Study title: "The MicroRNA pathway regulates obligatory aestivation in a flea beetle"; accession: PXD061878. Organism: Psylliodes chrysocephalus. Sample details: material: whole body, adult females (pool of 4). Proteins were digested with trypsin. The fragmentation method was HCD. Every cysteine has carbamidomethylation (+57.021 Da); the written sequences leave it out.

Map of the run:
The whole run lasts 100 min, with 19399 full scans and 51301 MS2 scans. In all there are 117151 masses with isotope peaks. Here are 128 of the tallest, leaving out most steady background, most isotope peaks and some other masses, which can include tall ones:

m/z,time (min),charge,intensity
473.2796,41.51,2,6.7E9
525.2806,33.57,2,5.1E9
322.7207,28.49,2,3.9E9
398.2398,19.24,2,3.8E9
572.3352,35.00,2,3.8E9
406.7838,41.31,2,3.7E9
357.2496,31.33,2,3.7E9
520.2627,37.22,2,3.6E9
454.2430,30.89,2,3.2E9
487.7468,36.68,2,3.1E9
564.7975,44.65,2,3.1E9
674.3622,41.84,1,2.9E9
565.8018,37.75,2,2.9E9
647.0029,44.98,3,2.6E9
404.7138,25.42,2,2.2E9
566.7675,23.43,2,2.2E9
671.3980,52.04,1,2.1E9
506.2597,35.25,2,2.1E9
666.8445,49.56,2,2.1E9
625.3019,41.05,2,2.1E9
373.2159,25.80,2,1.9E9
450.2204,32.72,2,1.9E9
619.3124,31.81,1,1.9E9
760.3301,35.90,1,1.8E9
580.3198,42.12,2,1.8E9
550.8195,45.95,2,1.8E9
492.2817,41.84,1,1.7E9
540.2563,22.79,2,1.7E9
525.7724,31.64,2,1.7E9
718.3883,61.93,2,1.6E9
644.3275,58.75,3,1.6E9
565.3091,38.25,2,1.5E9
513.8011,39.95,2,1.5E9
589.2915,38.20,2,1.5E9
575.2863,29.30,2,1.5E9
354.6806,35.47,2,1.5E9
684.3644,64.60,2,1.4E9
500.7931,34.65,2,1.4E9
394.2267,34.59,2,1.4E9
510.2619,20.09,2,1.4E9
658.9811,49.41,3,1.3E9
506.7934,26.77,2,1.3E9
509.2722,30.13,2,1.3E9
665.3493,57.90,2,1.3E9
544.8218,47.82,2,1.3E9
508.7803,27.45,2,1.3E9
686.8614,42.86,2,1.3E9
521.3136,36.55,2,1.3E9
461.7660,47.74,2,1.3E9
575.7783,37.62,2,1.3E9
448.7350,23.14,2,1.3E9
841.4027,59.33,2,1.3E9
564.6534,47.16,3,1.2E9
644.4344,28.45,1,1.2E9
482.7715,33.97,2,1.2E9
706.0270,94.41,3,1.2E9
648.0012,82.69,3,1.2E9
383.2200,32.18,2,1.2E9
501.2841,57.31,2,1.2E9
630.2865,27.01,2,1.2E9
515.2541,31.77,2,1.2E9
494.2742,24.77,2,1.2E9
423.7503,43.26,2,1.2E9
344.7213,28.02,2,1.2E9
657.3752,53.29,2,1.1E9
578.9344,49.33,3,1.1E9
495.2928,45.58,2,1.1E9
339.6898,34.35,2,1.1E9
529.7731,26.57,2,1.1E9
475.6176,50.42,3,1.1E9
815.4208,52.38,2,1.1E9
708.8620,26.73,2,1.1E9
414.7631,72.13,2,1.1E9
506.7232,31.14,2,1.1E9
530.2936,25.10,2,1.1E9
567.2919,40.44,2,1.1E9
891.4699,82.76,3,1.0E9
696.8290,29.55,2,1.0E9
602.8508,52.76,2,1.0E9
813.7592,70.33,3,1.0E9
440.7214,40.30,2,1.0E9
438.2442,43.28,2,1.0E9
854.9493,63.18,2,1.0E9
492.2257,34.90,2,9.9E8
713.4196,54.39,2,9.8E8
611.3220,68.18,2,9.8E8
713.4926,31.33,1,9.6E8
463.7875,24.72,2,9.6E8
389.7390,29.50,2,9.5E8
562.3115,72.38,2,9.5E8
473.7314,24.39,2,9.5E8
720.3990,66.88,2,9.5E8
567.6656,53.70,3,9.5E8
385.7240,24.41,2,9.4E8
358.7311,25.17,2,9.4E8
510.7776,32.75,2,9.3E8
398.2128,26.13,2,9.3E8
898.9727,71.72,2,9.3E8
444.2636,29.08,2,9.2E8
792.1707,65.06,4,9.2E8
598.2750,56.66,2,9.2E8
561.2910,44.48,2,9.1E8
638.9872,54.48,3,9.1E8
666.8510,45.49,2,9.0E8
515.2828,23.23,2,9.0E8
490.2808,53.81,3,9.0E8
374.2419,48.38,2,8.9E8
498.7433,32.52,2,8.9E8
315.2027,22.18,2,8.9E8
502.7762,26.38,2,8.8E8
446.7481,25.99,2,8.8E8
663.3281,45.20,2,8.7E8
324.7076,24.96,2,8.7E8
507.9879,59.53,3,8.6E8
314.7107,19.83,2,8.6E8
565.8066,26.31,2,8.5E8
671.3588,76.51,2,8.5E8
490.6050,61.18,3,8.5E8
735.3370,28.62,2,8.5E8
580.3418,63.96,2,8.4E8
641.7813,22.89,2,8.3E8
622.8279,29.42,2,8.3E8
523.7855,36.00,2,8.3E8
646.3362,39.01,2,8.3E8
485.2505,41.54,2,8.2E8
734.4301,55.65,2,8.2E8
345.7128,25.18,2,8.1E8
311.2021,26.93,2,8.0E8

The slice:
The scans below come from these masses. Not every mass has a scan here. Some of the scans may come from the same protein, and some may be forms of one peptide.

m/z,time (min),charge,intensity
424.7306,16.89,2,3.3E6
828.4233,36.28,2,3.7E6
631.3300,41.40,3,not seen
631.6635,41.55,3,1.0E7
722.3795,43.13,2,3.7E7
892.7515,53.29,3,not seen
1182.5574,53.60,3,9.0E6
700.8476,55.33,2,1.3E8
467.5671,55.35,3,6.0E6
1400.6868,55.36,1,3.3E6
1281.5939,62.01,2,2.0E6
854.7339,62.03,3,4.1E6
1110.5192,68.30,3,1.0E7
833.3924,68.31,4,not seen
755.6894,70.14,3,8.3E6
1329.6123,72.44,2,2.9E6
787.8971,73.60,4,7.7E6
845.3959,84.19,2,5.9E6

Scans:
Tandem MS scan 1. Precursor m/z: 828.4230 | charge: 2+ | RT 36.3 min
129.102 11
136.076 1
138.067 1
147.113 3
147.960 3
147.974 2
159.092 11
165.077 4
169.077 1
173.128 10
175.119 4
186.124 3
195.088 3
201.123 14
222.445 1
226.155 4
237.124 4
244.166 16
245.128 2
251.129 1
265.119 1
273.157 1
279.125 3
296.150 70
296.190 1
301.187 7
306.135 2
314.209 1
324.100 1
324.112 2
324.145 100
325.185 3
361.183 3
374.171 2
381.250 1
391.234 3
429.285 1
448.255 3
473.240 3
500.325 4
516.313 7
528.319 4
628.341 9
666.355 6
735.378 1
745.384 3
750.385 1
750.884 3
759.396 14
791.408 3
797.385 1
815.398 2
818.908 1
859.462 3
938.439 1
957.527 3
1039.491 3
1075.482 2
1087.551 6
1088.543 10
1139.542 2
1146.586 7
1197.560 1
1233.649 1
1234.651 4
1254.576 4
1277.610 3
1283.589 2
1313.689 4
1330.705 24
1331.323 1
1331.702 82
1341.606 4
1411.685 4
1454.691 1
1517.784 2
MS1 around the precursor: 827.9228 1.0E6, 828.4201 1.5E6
Interpreted peaks:
- y1 +K, 147.113
- y2 +P, 244.166
- y4 +GK, 429.285
- y5 +S, 516.313
- y8 +LN[Deamidated]D, 859.462
- y11 +FEV, 1234.651
- y12 +P, 1331.702
- y12++, 666.355
- y13 +W, 1517.784
- y13++, 759.396
- b2 +HW, 324.145
- b9, 1139.542
- b11 +SG, 1283.589
- b12 +K, 1411.685
- y1-H2O, 129.102
- y12-H2O, 1313.689
- y13-H2O++, 750.385
- y13-NH3++, 750.884
- b2-H2O, 306.135
- a2, 296.150
- precursor-H2O++, 818.908
- GK internal, 186.124
- SGK internal, 273.157
- imm(W), 159.092
Proposed peptides:
1. HWPFEVLN[Deamidated]DSGKPK picked at isotope +1 - 85%
From: Heat shock 70 kDa protein cognate 4 (PSYICH_LOCUS11085, A0A9P0D3D0)

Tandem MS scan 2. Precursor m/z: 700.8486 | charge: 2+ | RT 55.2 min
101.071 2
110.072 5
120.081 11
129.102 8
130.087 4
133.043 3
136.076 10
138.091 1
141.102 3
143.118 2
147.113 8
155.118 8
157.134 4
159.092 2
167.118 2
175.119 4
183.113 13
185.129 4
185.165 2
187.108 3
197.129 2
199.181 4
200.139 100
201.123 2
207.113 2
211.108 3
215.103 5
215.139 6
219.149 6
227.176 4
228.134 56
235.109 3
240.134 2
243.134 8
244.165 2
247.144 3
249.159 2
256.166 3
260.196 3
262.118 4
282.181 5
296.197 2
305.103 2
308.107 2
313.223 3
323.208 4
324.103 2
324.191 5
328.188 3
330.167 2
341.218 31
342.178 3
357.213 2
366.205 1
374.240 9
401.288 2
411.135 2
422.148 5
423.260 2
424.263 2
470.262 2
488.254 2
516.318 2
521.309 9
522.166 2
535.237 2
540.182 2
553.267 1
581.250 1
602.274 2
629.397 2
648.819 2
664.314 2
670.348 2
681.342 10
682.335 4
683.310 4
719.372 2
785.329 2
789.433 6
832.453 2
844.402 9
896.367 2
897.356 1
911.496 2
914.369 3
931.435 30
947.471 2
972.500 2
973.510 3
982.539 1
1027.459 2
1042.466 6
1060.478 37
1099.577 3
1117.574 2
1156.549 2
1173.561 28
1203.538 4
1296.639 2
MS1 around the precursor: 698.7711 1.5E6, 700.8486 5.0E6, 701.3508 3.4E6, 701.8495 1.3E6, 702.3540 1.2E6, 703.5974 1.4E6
Interpreted peaks:
- y1 +K, 147.113
- y2 +I, 260.196
- y3 +N, 374.240
- y4 +F, 521.309
- y5 +C, 681.342
- y6 +Y, 844.402
- y7 +S, 931.435
- y8 +E, 1060.478
- y9 +L, 1173.561
- b2 +NL, 228.134
- b3 +L, 341.218
- b4 +E, 470.262
- b8, 1027.459
- y1-H2O, 129.102
- y1-NH3, 130.087
- y3-NH3, 357.213
- y5-NH3, 664.314
- y8-H2O, 1042.466
- b2-NH3, 211.108
- b3-H2O, 323.208
- b3-NH3, 324.191
- a2, 200.139
- a3, 313.223
- LL-CO internal, 199.181
- LE-CO internal, 215.139
- LL internal, 227.176
- LE internal, 243.134
- FN internal, 262.118
- CF internal, 308.107
- YC internal, 324.103
- LES internal, 330.167
- SYC internal, 411.135
- CFN internal, 422.148
- CFNI internal, 535.237
- imm(F), 120.081
- imm(C(cam)), 133.043
- imm(Y), 136.076
Proposed peptides:
1. NLLESYCFNIK - 99%
From: Heat shock 70 kDa protein cognate 4 (PSYICH_LOCUS11085, A0A9P0D3D0)

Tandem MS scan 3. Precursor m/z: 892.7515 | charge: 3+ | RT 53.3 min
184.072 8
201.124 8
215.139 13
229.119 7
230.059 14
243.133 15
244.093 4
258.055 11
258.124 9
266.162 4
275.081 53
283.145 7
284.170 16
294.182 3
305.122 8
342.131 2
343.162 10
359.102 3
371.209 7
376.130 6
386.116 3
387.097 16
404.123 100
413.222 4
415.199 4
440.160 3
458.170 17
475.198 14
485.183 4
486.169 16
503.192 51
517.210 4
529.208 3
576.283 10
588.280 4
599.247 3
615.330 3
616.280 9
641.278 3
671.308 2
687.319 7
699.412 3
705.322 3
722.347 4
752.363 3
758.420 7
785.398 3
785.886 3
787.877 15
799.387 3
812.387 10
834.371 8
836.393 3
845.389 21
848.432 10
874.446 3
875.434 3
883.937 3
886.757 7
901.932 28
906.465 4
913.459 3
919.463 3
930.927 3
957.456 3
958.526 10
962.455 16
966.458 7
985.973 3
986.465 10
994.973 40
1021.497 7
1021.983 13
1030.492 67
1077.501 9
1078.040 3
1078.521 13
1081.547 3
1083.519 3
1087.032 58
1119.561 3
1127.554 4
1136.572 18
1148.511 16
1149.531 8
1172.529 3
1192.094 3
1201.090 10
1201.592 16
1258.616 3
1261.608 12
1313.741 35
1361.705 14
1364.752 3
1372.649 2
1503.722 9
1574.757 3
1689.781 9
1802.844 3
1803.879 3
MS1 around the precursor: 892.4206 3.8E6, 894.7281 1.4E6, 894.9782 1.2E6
Interpreted peaks:
- y2 +HK, 284.170
- y3 +E, 413.222
- y4 +Y, 576.283
- y5 +E, 705.322
- y6 +E, 834.371
- y7 +K, 962.455
- y8 +D, 1077.501
- y9 +A, 1148.511
- y10 +L, 1261.608
- y12 +NQ, 1503.722
- y12++, 752.363
- y13 +A, 1574.757
- y13++, 787.877
- y14 +D, 1689.781
- y14++, 845.389
- y15 +L, 1802.844
- y15++, 901.932
- y16++ +W, 994.973
- y17++ +A, 1030.492
- y18++ +I, 1087.032
- y19++ +V, 1136.572
- y20++ +E, 1201.090
- b2 +CN, 275.081
- b3 +E, 404.123
- b4 +V, 503.192
- b5 +I, 616.280
- b6 +A, 687.319
- b8 +WL, 986.465
- b10 +DA, 1172.529
- b17++, 985.973
- y2-H2O, 266.162
- y11-NH3, 1372.649
- y14-H2O++, 836.393
- y17-H2O++, 1021.497
- y17-NH3++, 1021.983
- y18-H2O++, 1078.040
- y18-NH3++, 1078.521
- y19-H2O++, 1127.554
- y20-H2O++, 1192.094
- b2-NH3, 258.055
- b3-H2O, 386.116
- b3-NH3, 387.097
- b4-H2O, 485.183
- b4-NH3, 486.169
- b5-NH3, 599.247
- a3, 376.130
- a4, 475.198
- a5, 588.280
- precursor-NH3+++, 886.757
- EV-CO internal, 201.124
- EV internal, 229.119
- NE internal, 244.093
- AW internal, 258.124
- NEV internal, 343.162
- IAW internal, 371.209
- WLD internal, 415.199
- y20++ 13C, 1201.592
Proposed peptides:
1. CNEVIAWLDANQLADKEEYEHK picked at isotope +1 - 99%
From: Heat shock 70 kDa protein cognate 4 (PSYICH_LOCUS11085, A0A9P0D3D0)

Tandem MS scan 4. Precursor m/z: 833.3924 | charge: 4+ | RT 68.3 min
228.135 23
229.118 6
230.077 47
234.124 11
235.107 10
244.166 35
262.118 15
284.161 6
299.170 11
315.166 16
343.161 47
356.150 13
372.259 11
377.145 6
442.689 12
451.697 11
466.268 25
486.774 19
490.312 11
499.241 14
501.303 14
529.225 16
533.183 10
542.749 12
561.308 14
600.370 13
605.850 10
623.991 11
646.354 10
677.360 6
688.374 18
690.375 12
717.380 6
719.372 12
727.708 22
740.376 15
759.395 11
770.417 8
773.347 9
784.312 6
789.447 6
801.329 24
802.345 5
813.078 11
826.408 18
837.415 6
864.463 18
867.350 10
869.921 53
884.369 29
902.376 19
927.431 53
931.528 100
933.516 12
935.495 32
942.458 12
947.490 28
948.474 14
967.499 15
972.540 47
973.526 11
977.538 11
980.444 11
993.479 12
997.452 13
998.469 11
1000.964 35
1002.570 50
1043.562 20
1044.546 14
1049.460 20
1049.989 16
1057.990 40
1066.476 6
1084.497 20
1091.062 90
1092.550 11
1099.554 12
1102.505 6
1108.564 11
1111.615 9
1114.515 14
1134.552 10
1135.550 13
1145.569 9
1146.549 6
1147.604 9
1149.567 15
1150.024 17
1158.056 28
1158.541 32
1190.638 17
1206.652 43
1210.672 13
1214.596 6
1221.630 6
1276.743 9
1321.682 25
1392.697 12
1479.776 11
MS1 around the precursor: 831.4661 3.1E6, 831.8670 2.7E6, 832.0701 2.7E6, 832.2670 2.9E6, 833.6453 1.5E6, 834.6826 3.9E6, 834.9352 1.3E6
Interpreted peaks:
- y2 +PK, 244.166
- y3 +K, 372.259
- y4 +E, 501.303
- y5 +V, 600.370
- y8 +PSF, 931.528
- y8++, 466.268
- y9 +A, 1002.570
- y11 +GF, 1206.652
- y12 +D, 1321.682
- y13 +A, 1392.697
- y14 +S, 1479.776
- y14++, 740.376
- y16++ +GD, 826.408
- y17++ +S, 869.921
- y18++ +D, 927.431
- y19++ +F, 1000.964
- y20++ +N, 1057.990
- y21++ +L, 1114.515
- y22++ +S, 1158.056
- y23++ +I, 1214.596
- b2 +ND, 230.077
- b3 +L, 343.161
- b5 +GE, 529.225
- b8 +SNA, 801.329
- b9 +T, 902.376
- b11 +IS, 1102.505
- y20-NH3++, 1049.460
- b8-NH3, 784.312
- b9-H2O, 884.369
- b10-H2O, 997.452
- b11-H2O, 1084.497
- a3, 315.166
- a8, 773.347
- LN internal, 228.135
- DL internal, 229.118
- NF-CO internal, 234.124
- SF internal, 235.107
- NF internal, 262.118
- NFD internal, 377.145
Proposed peptides:
1. NDLGESNATISLNFDSGDSADGFAPSFVEKPK picked at isotope +1 - 99%
From: a variant or close relative of non-specific serine/threonine protein kinase (PSYICH_LOCUS4557, A0A9P0CR31)

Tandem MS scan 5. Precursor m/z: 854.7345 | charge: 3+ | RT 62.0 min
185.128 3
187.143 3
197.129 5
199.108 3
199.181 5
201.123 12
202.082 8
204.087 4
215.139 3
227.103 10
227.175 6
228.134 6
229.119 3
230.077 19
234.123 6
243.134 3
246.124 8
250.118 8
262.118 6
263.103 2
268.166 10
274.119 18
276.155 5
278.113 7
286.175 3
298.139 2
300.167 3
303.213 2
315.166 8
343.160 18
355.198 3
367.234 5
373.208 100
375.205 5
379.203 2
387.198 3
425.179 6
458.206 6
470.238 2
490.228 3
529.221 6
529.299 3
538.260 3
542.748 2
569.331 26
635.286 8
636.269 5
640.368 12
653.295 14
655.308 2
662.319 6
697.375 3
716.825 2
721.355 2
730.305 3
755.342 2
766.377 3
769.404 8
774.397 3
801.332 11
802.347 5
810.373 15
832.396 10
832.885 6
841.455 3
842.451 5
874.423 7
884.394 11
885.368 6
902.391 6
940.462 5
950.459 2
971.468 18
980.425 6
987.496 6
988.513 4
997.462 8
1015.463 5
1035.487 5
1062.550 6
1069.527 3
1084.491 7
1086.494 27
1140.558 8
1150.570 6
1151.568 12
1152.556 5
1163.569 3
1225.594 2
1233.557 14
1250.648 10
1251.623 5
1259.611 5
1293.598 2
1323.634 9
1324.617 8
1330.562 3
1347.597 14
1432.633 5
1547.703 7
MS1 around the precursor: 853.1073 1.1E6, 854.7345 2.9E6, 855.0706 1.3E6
Interpreted peaks:
- y2 +EK, 276.155
- y3 +P, 373.208
- y5 +PV, 569.331
- y6 +A, 640.368
- y7 +E, 769.404
- y9 +SD, 971.468
- y10 +D, 1086.494
- y11 +F, 1233.557
- y12 +N, 1347.597
- y14 +SL, 1547.703
- b2 +ND, 230.077
- b3 +L, 343.160
- b5 +GE, 529.221
- b7 +SN, 730.305
- b8 +A, 801.332
- b9 +T, 902.391
- b10 +I, 1015.463
- y3-H2O, 355.198
- y12-NH3, 1330.562
- b9-NH3, 885.368
- b10-H2O, 997.462
- b11-H2O, 1084.491
- a2, 202.082
- a3, 315.166
- TI-CO internal, 187.143
- PV internal, 197.129
- PE-CO internal, 199.108
- IS internal, 201.123
- TI internal, 215.139
- PE internal, 227.103
- LN internal, 228.134
- DL internal, 229.119
- NF-CO internal, 234.123
- NF internal, 262.118
- FD internal, 263.103
- APV internal, 268.166
- ATI internal, 286.175
- EAP internal, 298.139
- LNF internal, 375.205
- LNFD internal, 490.228
Proposed peptides:
1. NDLGESNATISLNFDSDEAPVPEK - 99%
From: non-specific serine/threonine protein kinase (PSYICH_LOCUS4557, A0A9P0CR31)

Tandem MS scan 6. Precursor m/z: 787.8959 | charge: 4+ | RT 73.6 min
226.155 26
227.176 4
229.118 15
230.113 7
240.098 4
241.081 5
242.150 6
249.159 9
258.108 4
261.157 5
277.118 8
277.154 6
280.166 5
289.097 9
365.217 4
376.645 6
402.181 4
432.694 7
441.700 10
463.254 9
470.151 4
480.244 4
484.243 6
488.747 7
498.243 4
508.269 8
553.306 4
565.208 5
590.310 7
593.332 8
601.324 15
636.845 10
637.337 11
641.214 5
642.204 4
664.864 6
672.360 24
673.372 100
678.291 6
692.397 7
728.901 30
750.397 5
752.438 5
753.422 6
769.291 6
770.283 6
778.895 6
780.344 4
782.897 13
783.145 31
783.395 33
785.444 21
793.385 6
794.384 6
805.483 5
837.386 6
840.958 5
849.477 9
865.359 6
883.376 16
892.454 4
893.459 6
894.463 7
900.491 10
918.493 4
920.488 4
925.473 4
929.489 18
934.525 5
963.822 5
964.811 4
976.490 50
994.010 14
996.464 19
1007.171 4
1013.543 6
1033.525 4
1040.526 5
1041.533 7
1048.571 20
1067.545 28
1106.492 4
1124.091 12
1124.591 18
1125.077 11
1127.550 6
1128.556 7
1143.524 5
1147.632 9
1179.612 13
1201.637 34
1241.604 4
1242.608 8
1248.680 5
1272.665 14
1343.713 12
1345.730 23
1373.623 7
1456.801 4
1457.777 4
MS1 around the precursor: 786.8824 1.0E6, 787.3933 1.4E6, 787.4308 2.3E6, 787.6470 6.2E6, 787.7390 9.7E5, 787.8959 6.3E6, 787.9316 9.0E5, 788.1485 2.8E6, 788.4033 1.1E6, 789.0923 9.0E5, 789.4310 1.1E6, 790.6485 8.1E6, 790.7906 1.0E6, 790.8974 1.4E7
Interpreted peaks:
- y3 +WFR, 508.269
- y5 +IE, 750.397
- y7 +PE, 976.490
- y7++, 488.747
- y9 +PK, 1201.637
- y9++, 601.324
- y10 +A, 1272.665
- y10++, 636.845
- y11 +A, 1343.713
- y11++, 672.360
- y12 +L, 1456.801
- y12++, 728.901
- y13++ +L, 785.444
- y14++ +Q, 849.477
- y15++ +C, 929.489
- y16++ +E, 994.010
- y17++ +F, 1067.545
- y18++ +I, 1124.091
- y23+++, 925.473
- y24+++ +D, 963.822
- b2 +QE, 258.108
- y7-NH3++, 480.244
- y14-NH3++, 840.958
- y15-H2O++, 920.488
- b2-H2O, 240.098
- b2-NH3, 241.081
- b4-H2O, 470.151
- b6-H2O, 641.214
- b6-NH3, 642.204
- b7-NH3, 770.283
- b8-NH3, 883.376
- b8-H2O++, 441.700
- b9-NH3, 996.464
- b9-H2O++, 498.243
- b10-NH3, 1143.524
- b13-H2O++, 780.344
- b14-NH3++, 837.386
- a2, 230.113
- precursor-H2O++++, 782.897
- precursor-NH3++++, 783.145
- PK internal, 226.155
- LI internal, 227.176
- QL internal, 242.150
- FE internal, 277.118
- CQ internal, 289.097
- CQL internal, 402.181
- FECQ internal, 565.208
- precursor-NH3++++ 13C, 783.395
- y18++ 13C, 1124.591
Proposed peptides:
1. QEDDGNKLIFECQLLAAPKPEIEWFR picked at isotope +2 - 95%
From: non-specific serine/threonine protein kinase (PSYICH_LOCUS4557, A0A9P0CR31)

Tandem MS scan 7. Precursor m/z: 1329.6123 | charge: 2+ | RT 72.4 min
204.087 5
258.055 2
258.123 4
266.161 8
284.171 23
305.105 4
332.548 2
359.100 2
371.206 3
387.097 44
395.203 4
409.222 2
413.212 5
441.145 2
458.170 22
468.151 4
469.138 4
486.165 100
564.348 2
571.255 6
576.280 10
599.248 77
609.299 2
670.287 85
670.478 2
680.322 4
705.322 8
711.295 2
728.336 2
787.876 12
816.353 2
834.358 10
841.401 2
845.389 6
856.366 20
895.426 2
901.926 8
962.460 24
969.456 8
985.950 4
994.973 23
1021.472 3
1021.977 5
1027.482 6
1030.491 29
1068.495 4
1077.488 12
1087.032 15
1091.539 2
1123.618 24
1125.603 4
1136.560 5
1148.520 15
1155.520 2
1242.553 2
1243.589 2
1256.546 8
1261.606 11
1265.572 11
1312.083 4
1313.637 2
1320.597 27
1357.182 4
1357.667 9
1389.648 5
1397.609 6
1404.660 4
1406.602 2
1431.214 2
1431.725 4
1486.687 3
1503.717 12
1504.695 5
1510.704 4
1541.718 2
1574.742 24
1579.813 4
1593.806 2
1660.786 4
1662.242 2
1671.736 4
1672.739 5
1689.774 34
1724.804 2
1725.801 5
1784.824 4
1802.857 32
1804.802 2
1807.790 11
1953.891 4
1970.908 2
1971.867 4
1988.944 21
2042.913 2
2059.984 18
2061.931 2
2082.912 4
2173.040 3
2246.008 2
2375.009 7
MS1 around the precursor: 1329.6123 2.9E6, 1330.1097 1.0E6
Interpreted peaks:
- y2 +HK, 284.171
- y3 +E, 413.212
- y4 +Y, 576.280
- y5 +E, 705.322
- y6 +E, 834.358
- y7 +K, 962.460
- y8 +D, 1077.488
- y9 +A, 1148.520
- y10 +L, 1261.606
- y11 +Q, 1389.648
- y12 +N, 1503.717
- y13 +A, 1574.742
- y13++, 787.876
- y14 +D, 1689.774
- y14++, 845.389
- y15 +L, 1802.857
- y15++, 901.926
- y16 +W, 1988.944
- y16++, 994.973
- y17 +A, 2059.984
- y17++, 1030.491
- y18 +I, 2173.040
- y18++, 1087.032
- y19++ +V, 1136.560
- b2 +CN[Ammonia-loss], 258.055
- b3 +E, 387.097
- b4 +V, 486.165
- b5 +I, 599.248
- b6 +A, 670.287
- b7 +W, 856.366
- b8 +L, 969.456
- b10 +DA, 1155.520
- b12 +NQ, 1397.609
- b13 +L, 1510.704
- b17, 1953.891
- b18 +E, 2082.912
- b19 +Y, 2246.008
- b21++ +EH, 1256.546
- y2-H2O, 266.161
- y3-H2O, 395.203
- y6-H2O, 816.353
- y10-H2O, 1243.589
- y12-NH3, 1486.687
- y14-H2O, 1671.736
- y14-NH3, 1672.739
- y15-H2O, 1784.824
- y16-H2O, 1970.908
- y16-H2O++, 985.950
- y17-NH3, 2042.913
- y17-H2O++, 1021.472
- y17-NH3++, 1021.977
- b4-H2O, 468.151
- b4-NH3, 469.138
- a3, 359.100
- a4, 458.170
- a5, 571.255
- precursor-H2O++, 1320.597
- AW internal, 258.123
- IAW internal, 371.206
Proposed peptides:
1. CN[Ammonia-loss]EVIAWLDANQLADKEEYEHK - 75%
From: Heat shock 70 kDa protein cognate 4 (PSYICH_LOCUS11085, A0A9P0D3D0), if the peptide is right

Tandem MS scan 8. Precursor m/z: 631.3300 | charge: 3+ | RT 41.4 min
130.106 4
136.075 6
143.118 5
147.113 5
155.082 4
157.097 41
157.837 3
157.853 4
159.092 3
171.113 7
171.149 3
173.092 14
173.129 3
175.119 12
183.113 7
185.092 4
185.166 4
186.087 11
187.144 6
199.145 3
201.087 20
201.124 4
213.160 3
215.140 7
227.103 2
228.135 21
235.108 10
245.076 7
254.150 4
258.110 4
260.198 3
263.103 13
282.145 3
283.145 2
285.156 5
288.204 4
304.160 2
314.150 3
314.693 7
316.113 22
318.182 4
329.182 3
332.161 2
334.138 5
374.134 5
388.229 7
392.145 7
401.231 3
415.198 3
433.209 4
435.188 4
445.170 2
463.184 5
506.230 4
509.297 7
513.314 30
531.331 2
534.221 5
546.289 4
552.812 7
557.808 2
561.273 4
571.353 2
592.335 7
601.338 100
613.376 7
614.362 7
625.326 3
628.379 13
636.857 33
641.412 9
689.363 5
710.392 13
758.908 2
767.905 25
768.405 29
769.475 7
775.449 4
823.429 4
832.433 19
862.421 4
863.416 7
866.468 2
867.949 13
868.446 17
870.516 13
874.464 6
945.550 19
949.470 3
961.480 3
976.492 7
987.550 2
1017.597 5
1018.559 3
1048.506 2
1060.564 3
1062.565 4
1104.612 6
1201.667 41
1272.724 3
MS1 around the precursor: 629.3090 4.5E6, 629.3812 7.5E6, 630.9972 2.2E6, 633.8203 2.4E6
Interpreted peaks:
- y1 +R, 175.119
- y2 +L, 288.204
- y4 +PQ, 513.314
- y5 +K, 641.412
- y6 +Q, 769.475
- y7 +T, 870.516
- y8++ +F, 509.297
- y9 +S, 1104.612
- y9++, 552.812
- y10 +P, 1201.667
- y10++, 601.338
- y11++ +A, 636.857
- y12++ +F, 710.392
- y13++ +D, 767.905
- y14++ +E, 832.433
- y15++ +A, 867.949
- b2 +GV, 157.097
- b3 +A, 228.135
- y10-H2O++, 592.335
- y14-H2O++, 823.429
- precursor-NH3+++, 625.326
- VA-CO internal, 143.118
- VA internal, 171.113
- AE-CO internal, 173.092
- PS internal, 185.092
- AE internal, 201.087
- SF internal, 235.108
- ED internal, 245.076
- DF internal, 263.103
- PSF-H2O internal, 314.150
- AED internal, 316.113
- PSF internal, 332.161
- DFA internal, 334.138
- EDF-H2O internal, 374.134
- EDF internal, 392.145
- PSFT internal, 433.209
- AEDF internal, 463.184
- PSFTQK internal, 689.363
- y13++ 13C, 768.405
- y15++ 13C, 868.446
Proposed peptides:
1. GVAEDFAPSFTQKPQLR picked at isotope +1 - 99%
From: non-specific serine/threonine protein kinase (PSYICH_LOCUS4557, A0A9P0CR31)

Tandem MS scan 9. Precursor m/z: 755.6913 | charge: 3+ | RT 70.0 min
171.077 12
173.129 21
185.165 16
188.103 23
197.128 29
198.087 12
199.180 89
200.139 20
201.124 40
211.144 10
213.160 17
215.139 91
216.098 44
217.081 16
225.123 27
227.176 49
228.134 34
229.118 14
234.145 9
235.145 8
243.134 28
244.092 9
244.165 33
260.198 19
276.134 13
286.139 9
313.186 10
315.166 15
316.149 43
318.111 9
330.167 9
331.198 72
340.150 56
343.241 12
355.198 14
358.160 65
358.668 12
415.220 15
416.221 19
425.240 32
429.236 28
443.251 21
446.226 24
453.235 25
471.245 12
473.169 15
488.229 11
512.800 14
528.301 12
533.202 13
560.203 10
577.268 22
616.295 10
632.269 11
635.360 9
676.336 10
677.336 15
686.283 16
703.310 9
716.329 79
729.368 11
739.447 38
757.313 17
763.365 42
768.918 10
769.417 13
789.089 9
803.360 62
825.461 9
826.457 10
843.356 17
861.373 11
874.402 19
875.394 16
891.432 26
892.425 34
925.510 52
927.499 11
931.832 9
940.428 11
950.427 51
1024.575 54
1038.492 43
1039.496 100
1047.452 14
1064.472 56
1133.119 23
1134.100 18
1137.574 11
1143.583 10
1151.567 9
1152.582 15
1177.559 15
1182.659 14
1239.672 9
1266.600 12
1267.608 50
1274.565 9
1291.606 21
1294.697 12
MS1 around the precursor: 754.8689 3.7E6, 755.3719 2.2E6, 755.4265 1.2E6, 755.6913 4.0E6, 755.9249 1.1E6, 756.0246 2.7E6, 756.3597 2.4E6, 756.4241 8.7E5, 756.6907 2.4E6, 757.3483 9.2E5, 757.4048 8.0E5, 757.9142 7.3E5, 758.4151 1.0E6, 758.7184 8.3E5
Interpreted peaks:
- y2 +PK, 244.165
- y4 +DE, 488.229
- y6 +PM, 716.329
- y6++, 358.668
- y7 +S, 803.360
- y8 +F, 950.427
- y9 +N, 1064.472
- y10 +L, 1177.559
- y11 +N, 1291.606
- b2 +NT, 216.098
- b5 +MGE, 533.202
- b6 +V, 632.269
- b7 +A, 703.310
- b9 +AS, 861.373
- y3-H2O, 355.198
- y9-NH3, 1047.452
- y11-NH3, 1274.565
- b2-H2O, 198.087
- b7-NH3, 686.283
- b8-NH3, 757.313
- a2, 188.103
- GEV internal, 286.139
- SIN internal, 315.166
- MGE internal, 318.111
- PMDE internal, 473.169
Proposed peptides:
1. NTMGEVAASINLNFSPMDEPK - 99%
From: non-specific serine/threonine protein kinase (PSYICH_LOCUS4557, A0A9P0CR31)
Apparently also in the isolation window: EIDIFQSVMDPSK (2+, m/z 754.87): y2 234.145, b2 243.134, y3 331.198, b3 358.160, y4 446.226, b4 471.245, y5 577.268, y6 676.336, y7 763.365, y9 1038.492, y11 1266.600

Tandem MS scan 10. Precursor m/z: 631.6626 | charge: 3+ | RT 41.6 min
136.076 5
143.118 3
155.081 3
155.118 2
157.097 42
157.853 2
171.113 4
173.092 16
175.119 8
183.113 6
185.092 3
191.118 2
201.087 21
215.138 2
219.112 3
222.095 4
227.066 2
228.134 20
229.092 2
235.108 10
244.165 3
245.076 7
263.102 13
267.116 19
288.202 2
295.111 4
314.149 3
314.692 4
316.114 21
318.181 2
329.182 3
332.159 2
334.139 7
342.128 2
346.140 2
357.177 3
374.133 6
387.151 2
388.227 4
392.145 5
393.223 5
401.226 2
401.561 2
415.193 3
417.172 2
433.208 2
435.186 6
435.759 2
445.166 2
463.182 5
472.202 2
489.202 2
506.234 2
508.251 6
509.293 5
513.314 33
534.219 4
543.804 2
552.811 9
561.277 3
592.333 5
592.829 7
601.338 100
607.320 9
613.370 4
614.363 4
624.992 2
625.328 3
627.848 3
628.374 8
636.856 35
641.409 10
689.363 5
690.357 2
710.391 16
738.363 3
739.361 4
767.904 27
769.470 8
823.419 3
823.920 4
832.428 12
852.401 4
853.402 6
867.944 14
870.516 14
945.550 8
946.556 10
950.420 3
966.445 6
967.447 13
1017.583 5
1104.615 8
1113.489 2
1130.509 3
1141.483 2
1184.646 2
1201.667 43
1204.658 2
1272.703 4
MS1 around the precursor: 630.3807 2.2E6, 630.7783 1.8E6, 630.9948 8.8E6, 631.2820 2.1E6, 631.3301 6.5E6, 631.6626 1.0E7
Interpreted peaks:
- y1 +R, 175.119
- y2 +L, 288.202
- y4 +PQ, 513.314
- y5 +K, 641.409
- y6 +Q, 769.470
- y7 +T, 870.516
- y7++, 435.759
- y8 +F, 1017.583
- y8++, 509.293
- y9 +S, 1104.615
- y9++, 552.811
- y10 +P, 1201.667
- y10++, 601.338
- y11 +A, 1272.703
- y11++, 636.856
- y12++ +F, 710.391
- y13++ +D, 767.904
- y14++ +E, 832.428
- y15++ +A, 867.944
- b2 +GV, 157.097
- b3 +A, 228.134
- b4 +E, 357.177
- b5 +D, 472.202
- b14++, 738.363
- y9-H2O++, 543.804
- y10-NH3, 1184.646
- y10-H2O++, 592.333
- y10-NH3++, 592.829
- y11-H2O++, 627.848
- y14-H2O++, 823.419
- y14-NH3++, 823.920
- a4, 329.182
- precursor-H2O+++, 624.992
- VA-CO internal, 143.118
- VA internal, 171.113
- AE-CO internal, 173.092
- PS internal, 185.092
- FA-CO internal, 191.118
- AE internal, 201.087
- FA internal, 219.112
- ED-H2O internal, 227.066
- SF internal, 235.108
- ED internal, 245.076
- DF internal, 263.102
- PSF-H2O internal, 314.149
- AED internal, 316.114
- PSF internal, 332.159
- DFA internal, 334.139
- EDF-H2O internal, 374.133
- EDF internal, 392.145
- PSFT internal, 433.208
- AEDF internal, 463.182
- PSFTQK internal, 689.363
- precursor-H2O+++ 13C, 625.328
Proposed peptides:
1. GVAEDFAPSFTQKPQLR picked at isotope +2 - 99%
From: non-specific serine/threonine protein kinase (PSYICH_LOCUS4557, A0A9P0CR31)

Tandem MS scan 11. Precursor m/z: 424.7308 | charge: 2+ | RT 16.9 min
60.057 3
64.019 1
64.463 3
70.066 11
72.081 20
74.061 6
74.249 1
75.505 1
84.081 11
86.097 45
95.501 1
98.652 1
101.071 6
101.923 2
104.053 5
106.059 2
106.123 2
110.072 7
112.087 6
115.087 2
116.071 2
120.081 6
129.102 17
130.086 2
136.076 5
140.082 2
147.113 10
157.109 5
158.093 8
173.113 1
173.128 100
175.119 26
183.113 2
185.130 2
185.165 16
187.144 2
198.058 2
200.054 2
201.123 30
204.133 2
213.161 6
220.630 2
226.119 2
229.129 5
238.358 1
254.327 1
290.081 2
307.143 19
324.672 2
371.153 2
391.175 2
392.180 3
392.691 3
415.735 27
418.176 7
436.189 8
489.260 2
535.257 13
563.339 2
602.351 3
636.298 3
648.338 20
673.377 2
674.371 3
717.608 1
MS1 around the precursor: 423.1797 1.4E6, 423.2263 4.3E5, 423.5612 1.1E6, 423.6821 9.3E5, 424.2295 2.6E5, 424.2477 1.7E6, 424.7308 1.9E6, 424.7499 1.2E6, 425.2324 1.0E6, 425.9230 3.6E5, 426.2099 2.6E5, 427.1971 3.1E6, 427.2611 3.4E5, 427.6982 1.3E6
Interpreted peaks:
- y1 +K, 147.113
- y2 +C, 307.143
- y3 +E, 436.189
- y4 +V, 535.257
- y5 +I, 648.338
- y5++, 324.672
- b2 +TV, 201.123
- y1-H2O, 129.102
- y1-NH3, 130.086
- y3-H2O, 418.176
- b2-H2O, 183.113
- a1, 74.061
- a2, 173.128
- VI-CO internal, 185.165
- VI internal, 213.161
- EC internal, 290.081
- imm(V), 72.081
- imm(K-NH3), 84.081
- imm(L/I), 86.097
Proposed peptides:
1. TVIVECK - 85%
From: non-specific serine/threonine protein kinase (PSYICH_LOCUS4557, A0A9P0CR31)

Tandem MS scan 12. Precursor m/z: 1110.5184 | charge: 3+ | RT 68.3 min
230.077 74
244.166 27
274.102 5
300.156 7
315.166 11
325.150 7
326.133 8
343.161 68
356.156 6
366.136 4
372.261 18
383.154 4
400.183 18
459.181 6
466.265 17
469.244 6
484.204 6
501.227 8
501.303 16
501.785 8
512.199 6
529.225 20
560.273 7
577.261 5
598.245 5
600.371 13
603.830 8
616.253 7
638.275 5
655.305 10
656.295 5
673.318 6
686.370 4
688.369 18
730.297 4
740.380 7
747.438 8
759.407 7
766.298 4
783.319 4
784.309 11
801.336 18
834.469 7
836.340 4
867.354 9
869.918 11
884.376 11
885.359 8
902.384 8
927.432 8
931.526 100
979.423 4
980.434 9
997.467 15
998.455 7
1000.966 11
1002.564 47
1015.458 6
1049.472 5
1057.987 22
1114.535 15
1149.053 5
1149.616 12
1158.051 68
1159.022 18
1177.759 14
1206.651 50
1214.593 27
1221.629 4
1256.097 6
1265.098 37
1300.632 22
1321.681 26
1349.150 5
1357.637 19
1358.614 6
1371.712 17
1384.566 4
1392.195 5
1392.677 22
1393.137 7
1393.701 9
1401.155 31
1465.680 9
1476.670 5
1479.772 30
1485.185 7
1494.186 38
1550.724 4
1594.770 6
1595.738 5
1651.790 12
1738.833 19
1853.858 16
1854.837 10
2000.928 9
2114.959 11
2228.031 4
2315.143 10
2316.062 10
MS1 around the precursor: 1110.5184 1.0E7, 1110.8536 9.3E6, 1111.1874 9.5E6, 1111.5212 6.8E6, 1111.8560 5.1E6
Interpreted peaks:
- y2 +PK, 244.166
- y3 +K, 372.261
- y4 +E, 501.303
- y5 +V, 600.371
- y6 +F, 747.438
- y7 +S, 834.469
- y8 +P, 931.526
- y8++, 466.265
- y9 +A, 1002.564
- y9++, 501.785
- y10 +F, 1149.616
- y11 +G, 1206.651
- y11++, 603.830
- y12 +D, 1321.681
- y14++ +SA, 740.380
- y15 +D, 1594.770
- y16 +G, 1651.790
- y17 +S, 1738.833
- y17++, 869.918
- y18 +D, 1853.858
- y18++, 927.432
- y19 +F, 2000.928
- y19++, 1000.966
- y20 +N, 2114.959
- y20++, 1057.987
- y21 +L, 2228.031
- y21++, 1114.535
- y22++ +S, 1158.051
- y23++ +I, 1214.593
- y24++ +T, 1265.098
- y25++ +A, 1300.632
- y26++ +N, 1357.637
- y27++ +S, 1401.155
- y28++ +E, 1465.680
- y29++ +G, 1494.186
- y30++ +L, 1550.724
- b2 +ND, 230.077
- b3 +L, 343.161
- b4 +G, 400.183
- b5 +E, 529.225
- b6 +S, 616.253
- b7 +N, 730.297
- b8 +A, 801.336
- b9 +T, 902.384
- b10 +I, 1015.458
- y20-NH3++, 1049.472
- y22-H2O++, 1149.053
- y24-H2O++, 1256.097
- y26-NH3++, 1349.150
- y29-H2O++, 1485.185
- b3-H2O, 325.150
- b3-NH3, 326.133
- b4-NH3, 383.154
- b5-NH3, 512.199
- b6-H2O, 598.245
- b8-H2O, 783.319
- b8-NH3, 784.309
- b9-H2O, 884.376
- b9-NH3, 885.359
- b10-H2O, 997.467
- b10-NH3, 998.455
- a3, 315.166
- a5, 501.227
- GES internal, 274.102
- LGE internal, 300.156
- PSFVE internal, 560.273
- PSFVEK internal, 688.369
Proposed peptides:
1. NDLGESNATISLNFDSGDSADGFAPSFVEKPK - 99%
From: a variant or close relative of non-specific serine/threonine protein kinase (PSYICH_LOCUS4557, A0A9P0CR31)

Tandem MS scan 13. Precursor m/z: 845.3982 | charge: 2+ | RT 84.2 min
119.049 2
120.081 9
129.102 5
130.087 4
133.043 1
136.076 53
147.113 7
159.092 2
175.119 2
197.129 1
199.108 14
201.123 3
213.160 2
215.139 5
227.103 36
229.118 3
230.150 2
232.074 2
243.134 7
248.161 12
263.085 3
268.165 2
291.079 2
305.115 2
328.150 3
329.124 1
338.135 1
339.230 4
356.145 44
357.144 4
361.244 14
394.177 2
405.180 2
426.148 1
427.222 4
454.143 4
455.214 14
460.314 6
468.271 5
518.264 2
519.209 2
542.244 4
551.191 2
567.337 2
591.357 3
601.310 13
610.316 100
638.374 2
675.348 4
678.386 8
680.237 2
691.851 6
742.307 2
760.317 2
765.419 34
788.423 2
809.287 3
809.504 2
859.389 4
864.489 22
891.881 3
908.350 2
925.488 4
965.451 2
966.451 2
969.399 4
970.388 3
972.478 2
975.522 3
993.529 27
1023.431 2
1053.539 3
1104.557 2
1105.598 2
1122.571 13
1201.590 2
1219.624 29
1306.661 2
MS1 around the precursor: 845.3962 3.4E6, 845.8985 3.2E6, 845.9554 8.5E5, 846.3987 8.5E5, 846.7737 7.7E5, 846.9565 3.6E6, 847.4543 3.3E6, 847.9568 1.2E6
Interpreted peaks:
- y1 +K, 147.113
- y2 +T, 248.161
- y3 +L, 361.244
- y4 +V, 460.314
- y5 +M, 591.357
- y6 +S, 678.386
- y7 +S, 765.419
- y8 +V, 864.489
- y9 +E, 993.529
- y10 +E, 1122.571
- y11 +P, 1219.624
- y11++, 610.316
- y12++ +Y, 691.851
- y1-H2O, 129.102
- y1-NH3, 130.087
- y2-H2O, 230.150
- y9-H2O, 975.522
- y10-H2O, 1104.557
- y11-H2O++, 601.310
- a1, 133.043
- LT-H2O internal, 197.129
- PE-CO internal, 199.108
- EV-CO internal, 201.123
- VL internal, 213.160
- LT internal, 215.139
- PE internal, 227.103
- EV internal, 229.118
- PEE-H2O internal, 338.135
- PEE internal, 356.145
- VSSM internal, 405.180
- PEEV internal, 455.214
- YPEE internal, 519.209
- PEEVS internal, 542.244
- imm(F), 120.081
- imm(Y), 136.076
Proposed peptides:
1. CFYPEEVSSMVLTK - 99%
From: Heat shock 70 kDa protein cognate 4 (PSYICH_LOCUS11085, A0A9P0D3D0)

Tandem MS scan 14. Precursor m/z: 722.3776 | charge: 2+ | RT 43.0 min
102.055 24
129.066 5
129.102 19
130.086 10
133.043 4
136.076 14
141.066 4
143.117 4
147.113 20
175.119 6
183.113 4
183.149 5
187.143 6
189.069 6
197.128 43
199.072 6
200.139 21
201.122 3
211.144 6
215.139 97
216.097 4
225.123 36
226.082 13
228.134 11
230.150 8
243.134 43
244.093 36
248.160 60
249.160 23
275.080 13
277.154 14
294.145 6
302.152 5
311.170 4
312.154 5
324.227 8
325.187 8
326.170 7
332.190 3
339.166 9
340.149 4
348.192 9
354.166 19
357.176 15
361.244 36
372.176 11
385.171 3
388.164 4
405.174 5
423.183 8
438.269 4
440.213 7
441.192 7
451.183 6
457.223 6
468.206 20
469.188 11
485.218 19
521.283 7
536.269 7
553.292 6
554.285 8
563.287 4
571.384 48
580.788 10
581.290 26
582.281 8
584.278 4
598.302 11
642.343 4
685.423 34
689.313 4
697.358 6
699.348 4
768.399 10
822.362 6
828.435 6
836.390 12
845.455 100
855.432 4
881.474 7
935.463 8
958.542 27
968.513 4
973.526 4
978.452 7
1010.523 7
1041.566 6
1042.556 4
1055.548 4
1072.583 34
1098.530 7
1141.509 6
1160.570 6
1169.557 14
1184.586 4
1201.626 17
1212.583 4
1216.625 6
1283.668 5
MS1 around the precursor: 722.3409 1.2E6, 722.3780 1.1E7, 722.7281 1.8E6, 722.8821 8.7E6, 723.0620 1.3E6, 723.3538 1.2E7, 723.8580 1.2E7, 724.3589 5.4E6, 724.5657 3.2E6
Interpreted peaks:
- y1 +K, 147.113
- y2 +T, 248.160
- y3 +I, 361.244
- y5 +PI, 571.384
- y6 +N, 685.423
- y7 +C, 845.455
- y8 +I, 958.542
- y9 +N, 1072.583
- y10 +E, 1201.626
- b2 +EL, 243.134
- b3 +E, 372.176
- y1-H2O, 129.102
- y1-NH3, 130.086
- y2-H2O, 230.150
- y7-NH3, 828.435
- y9-NH3, 1055.548
- b2-H2O, 225.123
- b3-H2O, 354.166
- b4-H2O, 468.206
- b4-NH3, 469.188
- b5-H2O, 581.290
- b5-NH3, 582.281
- a1, 102.055
- a2, 215.139
- PI-CO internal, 183.149
- NI-CO internal, 200.139
- PI internal, 211.144
- EN-CO internal, 216.097
- EN-H2O internal, 226.082
- NI internal, 228.134
- EN internal, 244.093
- CN internal, 275.080
- PII internal, 324.227
- NPI internal, 325.187
- LEN-H2O internal, 339.166
- LEN internal, 357.176
- NIC internal, 388.164
- NPII internal, 438.269
- ICNP internal, 485.218
- imm(C(cam)), 133.043
Proposed peptides:
1. ELENICNPIITK - 99%
From: Heat shock 70 kDa protein cognate 4 (PSYICH_LOCUS11085, A0A9P0D3D0)
Apparently also in the isolation window: YLAYVFQEQER (2+, m/z 723.35): y1 175.119, b2 277.154, b3 348.192, y6 836.390, y7 935.463, y9 1169.557

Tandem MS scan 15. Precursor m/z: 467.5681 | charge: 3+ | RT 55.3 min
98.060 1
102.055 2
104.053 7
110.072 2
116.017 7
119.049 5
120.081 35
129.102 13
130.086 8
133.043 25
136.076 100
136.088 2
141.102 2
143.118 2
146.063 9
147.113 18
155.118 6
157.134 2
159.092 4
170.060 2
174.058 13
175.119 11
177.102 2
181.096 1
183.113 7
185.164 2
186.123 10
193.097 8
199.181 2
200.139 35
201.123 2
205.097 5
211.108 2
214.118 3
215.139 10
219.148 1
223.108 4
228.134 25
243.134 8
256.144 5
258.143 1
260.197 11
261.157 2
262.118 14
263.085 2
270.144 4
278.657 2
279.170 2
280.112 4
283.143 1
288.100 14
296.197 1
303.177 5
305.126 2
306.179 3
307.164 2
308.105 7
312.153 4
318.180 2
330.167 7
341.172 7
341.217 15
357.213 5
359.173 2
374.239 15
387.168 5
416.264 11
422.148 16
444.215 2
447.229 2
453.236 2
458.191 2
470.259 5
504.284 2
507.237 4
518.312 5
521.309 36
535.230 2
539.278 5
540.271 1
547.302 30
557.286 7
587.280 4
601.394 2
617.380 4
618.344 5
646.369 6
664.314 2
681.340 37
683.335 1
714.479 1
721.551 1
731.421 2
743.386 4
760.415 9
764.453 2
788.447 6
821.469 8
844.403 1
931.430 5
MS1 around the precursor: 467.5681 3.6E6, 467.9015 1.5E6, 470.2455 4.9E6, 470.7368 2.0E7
Same neutral mass as scan 2, in a different charge state and at about the same time. Recurring here: scan 2's b4, y1, y2, y3, y4, y5, y6 and y7.
Interpreted peaks:
- y1 +K, 147.113
- y2 +I, 260.197
- y3 +N, 374.239
- y4 +F, 521.309
- y4++, 261.157
- y5 +C, 681.340
- y5++, 341.172
- y6 +Y, 844.403
- y7 +S, 931.430
- y9++ +LE, 587.280
- b2 +NL, 228.134
- b3 +L, 341.217
- b4 +E, 470.259
- b5 +S, 557.286
- y1-H2O, 129.102
- y1-NH3, 130.086
- y3-NH3, 357.213
- y4-NH3, 504.284
- y5-NH3, 664.314
- b2-NH3, 211.108
- b4-NH3, 453.236
- b5-H2O, 539.278
- b5-NH3, 540.271
- a2, 200.139
- LE-CO internal, 215.139
- LE internal, 243.134
- FN internal, 262.118
- CF-CO internal, 280.112
- CF internal, 308.105
- LES-H2O internal, 312.153
- LES internal, 330.167
- CFN internal, 422.148
- CFNI internal, 535.230
- imm(E), 102.055
- imm(F), 120.081
- imm(C(cam)), 133.043
- imm(Y), 136.076
Proposed peptides:
1. NLLESYCFNIK - 99%
From: Heat shock 70 kDa protein cognate 4 (PSYICH_LOCUS11085, A0A9P0D3D0)

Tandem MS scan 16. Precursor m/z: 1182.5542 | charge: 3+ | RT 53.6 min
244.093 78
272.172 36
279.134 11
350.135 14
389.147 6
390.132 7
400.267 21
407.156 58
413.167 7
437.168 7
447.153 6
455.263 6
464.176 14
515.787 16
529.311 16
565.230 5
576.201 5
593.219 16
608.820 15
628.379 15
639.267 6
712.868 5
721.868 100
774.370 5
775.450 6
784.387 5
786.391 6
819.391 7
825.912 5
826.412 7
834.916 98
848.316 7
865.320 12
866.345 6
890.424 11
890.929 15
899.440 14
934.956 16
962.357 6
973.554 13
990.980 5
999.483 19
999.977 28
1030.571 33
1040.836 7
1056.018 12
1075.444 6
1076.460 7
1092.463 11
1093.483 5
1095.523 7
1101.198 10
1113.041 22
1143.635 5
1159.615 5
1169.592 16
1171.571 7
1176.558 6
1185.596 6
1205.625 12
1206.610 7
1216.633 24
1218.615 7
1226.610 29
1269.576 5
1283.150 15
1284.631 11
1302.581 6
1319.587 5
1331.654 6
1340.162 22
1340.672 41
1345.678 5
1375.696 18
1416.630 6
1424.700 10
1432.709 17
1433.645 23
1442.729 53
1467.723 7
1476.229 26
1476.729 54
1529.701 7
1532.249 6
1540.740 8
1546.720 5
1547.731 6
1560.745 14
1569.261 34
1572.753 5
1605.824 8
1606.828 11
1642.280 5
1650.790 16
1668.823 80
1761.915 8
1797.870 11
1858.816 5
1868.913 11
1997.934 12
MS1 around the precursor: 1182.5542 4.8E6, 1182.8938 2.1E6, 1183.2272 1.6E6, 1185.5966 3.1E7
Interpreted peaks:
- y2 +PR, 272.172
- y3 +K, 400.267
- y4 +E, 529.311
- y5 +V, 628.379
- y6 +F, 775.450
- y8 +PT, 973.554
- y9 +G, 1030.571
- y9++, 515.787
- y10 +E, 1159.615
- y11 +G, 1216.633
- y11++, 608.820
- y12 +E, 1345.678
- y13 +P, 1442.729
- y13++, 721.868
- y14++ +E, 786.391
- y15 +P, 1668.823
- y15++, 834.916
- y16 +E, 1797.870
- y16++, 899.440
- y17 +A, 1868.913
- y17++, 934.956
- y18 +E, 1997.934
- y18++, 999.483
- y19++ +I, 1056.018
- y20++ +N, 1113.041
- y21++ +L, 1169.592
- y22++ +N, 1226.610
- y23++ +L, 1283.150
- y24++ +N, 1340.162
- y25++ +A, 1375.696
- y26++ +N, 1432.709
- y27++ +S, 1476.229
- y28++ +E, 1540.740
- y29++ +G, 1569.261
- y30++ +Y, 1650.790
- b2 +NE, 244.093
- b3 +Y, 407.156
- b4 +G, 464.176
- b5 +E, 593.219
- b10, 1092.463
- b12 +NL, 1319.587
- b13 +N, 1433.645
- b14 +I, 1546.720
- y13-H2O++, 712.868
- y15-H2O++, 825.912
- y15-NH3++, 826.412
- y16-H2O++, 890.424
- y16-NH3++, 890.929
- y24-NH3++, 1331.654
- y27-NH3++, 1467.723
- y28-NH3++, 1532.249
- y29-NH3++, 1560.745
- y30-NH3++, 1642.280
- b3-H2O, 389.147
- b3-NH3, 390.132
- b4-NH3, 447.153
- b5-NH3, 576.201
- b8-NH3, 848.316
- b9-NH3, 962.357
- b10-NH3, 1075.444
- b14-NH3, 1529.701
- b17-NH3, 1858.816
- a5, 565.230
- EYG internal, 350.135
- EPEG internal, 413.167
- YGES internal, 437.168
- NLNL internal, 455.263
- PEPEGE internal, 639.267
- y18++ 13C, 999.977
- y24++ 13C, 1340.672
- y27++ 13C, 1476.729
- b14 13C, 1547.731
Proposed peptides:
1. NEYGESNANLNLNIEAEPEPEGEGPTFVEKPR picked at isotope +2 - 99%
From: non-specific serine/threonine protein kinase (PSYICH_LOCUS4557, A0A9P0CR31)

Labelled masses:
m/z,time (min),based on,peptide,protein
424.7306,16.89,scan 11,TVIVECK,non-specific serine/threonine protein kinase (A0A9P0CR31)
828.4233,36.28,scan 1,HWPFEVLN[Deamidated]DSGKPK picked at isotope +1,Heat shock 70 kDa protein cognate 4 (A0A9P0D3D0)
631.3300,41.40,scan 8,GVAEDFAPSFTQKPQLR picked at isotope +1,non-specific serine/threonine protein kinase (A0A9P0CR31)
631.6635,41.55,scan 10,GVAEDFAPSFTQKPQLR picked at isotope +2,non-specific serine/threonine protein kinase (A0A9P0CR31)
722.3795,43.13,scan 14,ELENICNPIITK,Heat shock 70 kDa protein cognate 4 (A0A9P0D3D0)
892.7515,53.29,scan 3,CNEVIAWLDANQLADKEEYEHK picked at isotope +1,Heat shock 70 kDa protein cognate 4 (A0A9P0D3D0)
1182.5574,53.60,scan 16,NEYGESNANLNLNIEAEPEPEGEGPTFVEKPR picked at isotope +2,non-specific serine/threonine protein kinase (A0A9P0CR31)
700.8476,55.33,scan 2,NLLESYCFNIK,Heat shock 70 kDa protein cognate 4 (A0A9P0D3D0)
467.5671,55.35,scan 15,NLLESYCFNIK,Heat shock 70 kDa protein cognate 4 (A0A9P0D3D0)
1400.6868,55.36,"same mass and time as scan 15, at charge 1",NLLESYCFNIK,Heat shock 70 kDa protein cognate 4 (A0A9P0D3D0)
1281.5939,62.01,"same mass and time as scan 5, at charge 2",NDLGESNATISLNFDSDEAPVPEK,non-specific serine/threonine protein kinase (A0A9P0CR31)
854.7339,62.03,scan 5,NDLGESNATISLNFDSDEAPVPEK,non-specific serine/threonine protein kinase (A0A9P0CR31)
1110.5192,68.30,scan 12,NDLGESNATISLNFDSGDSADGFAPSFVEKPK,a variant or close relative of non-specific serine/threonine protein kinase (A0A9P0CR31)
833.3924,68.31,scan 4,NDLGESNATISLNFDSGDSADGFAPSFVEKPK picked at isotope +1,a variant or close relative of non-specific serine/threonine protein kinase (A0A9P0CR31)
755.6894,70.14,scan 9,NTMGEVAASINLNFSPMDEPK,non-specific serine/threonine protein kinase (A0A9P0CR31)
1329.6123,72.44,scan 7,CN[Ammonia-loss]EVIAWLDANQLADKEEYEHK (uncertain),"Heat shock 70 kDa protein cognate 4 (A0A9P0D3D0), if the peptide is right"
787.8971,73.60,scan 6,QEDDGNKLIFECQLLAAPKPEIEWFR picked at isotope +2,non-specific serine/threonine protein kinase (A0A9P0CR31)
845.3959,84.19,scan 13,CFYPEEVSSMVLTK,Heat shock 70 kDa protein cognate 4 (A0A9P0D3D0)

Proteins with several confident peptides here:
- Scans 1, 2, 3, 13, 14 and 15: 5 peptides of Heat shock 70 kDa protein cognate 4 (PSYICH_LOCUS11085, A0A9P0D3D0). These scans cover residues 90-103, 114-127, 541-551, 575-596 and 599-610 of its 650 residues. Scan 7 may belong here too.
- Scans 4, 5, 6, 8, 9, 10, 11, 12 and 16: 7 peptides of non-specific serine/threonine protein kinase (PSYICH_LOCUS4557, A0A9P0CR31) or of its close relatives.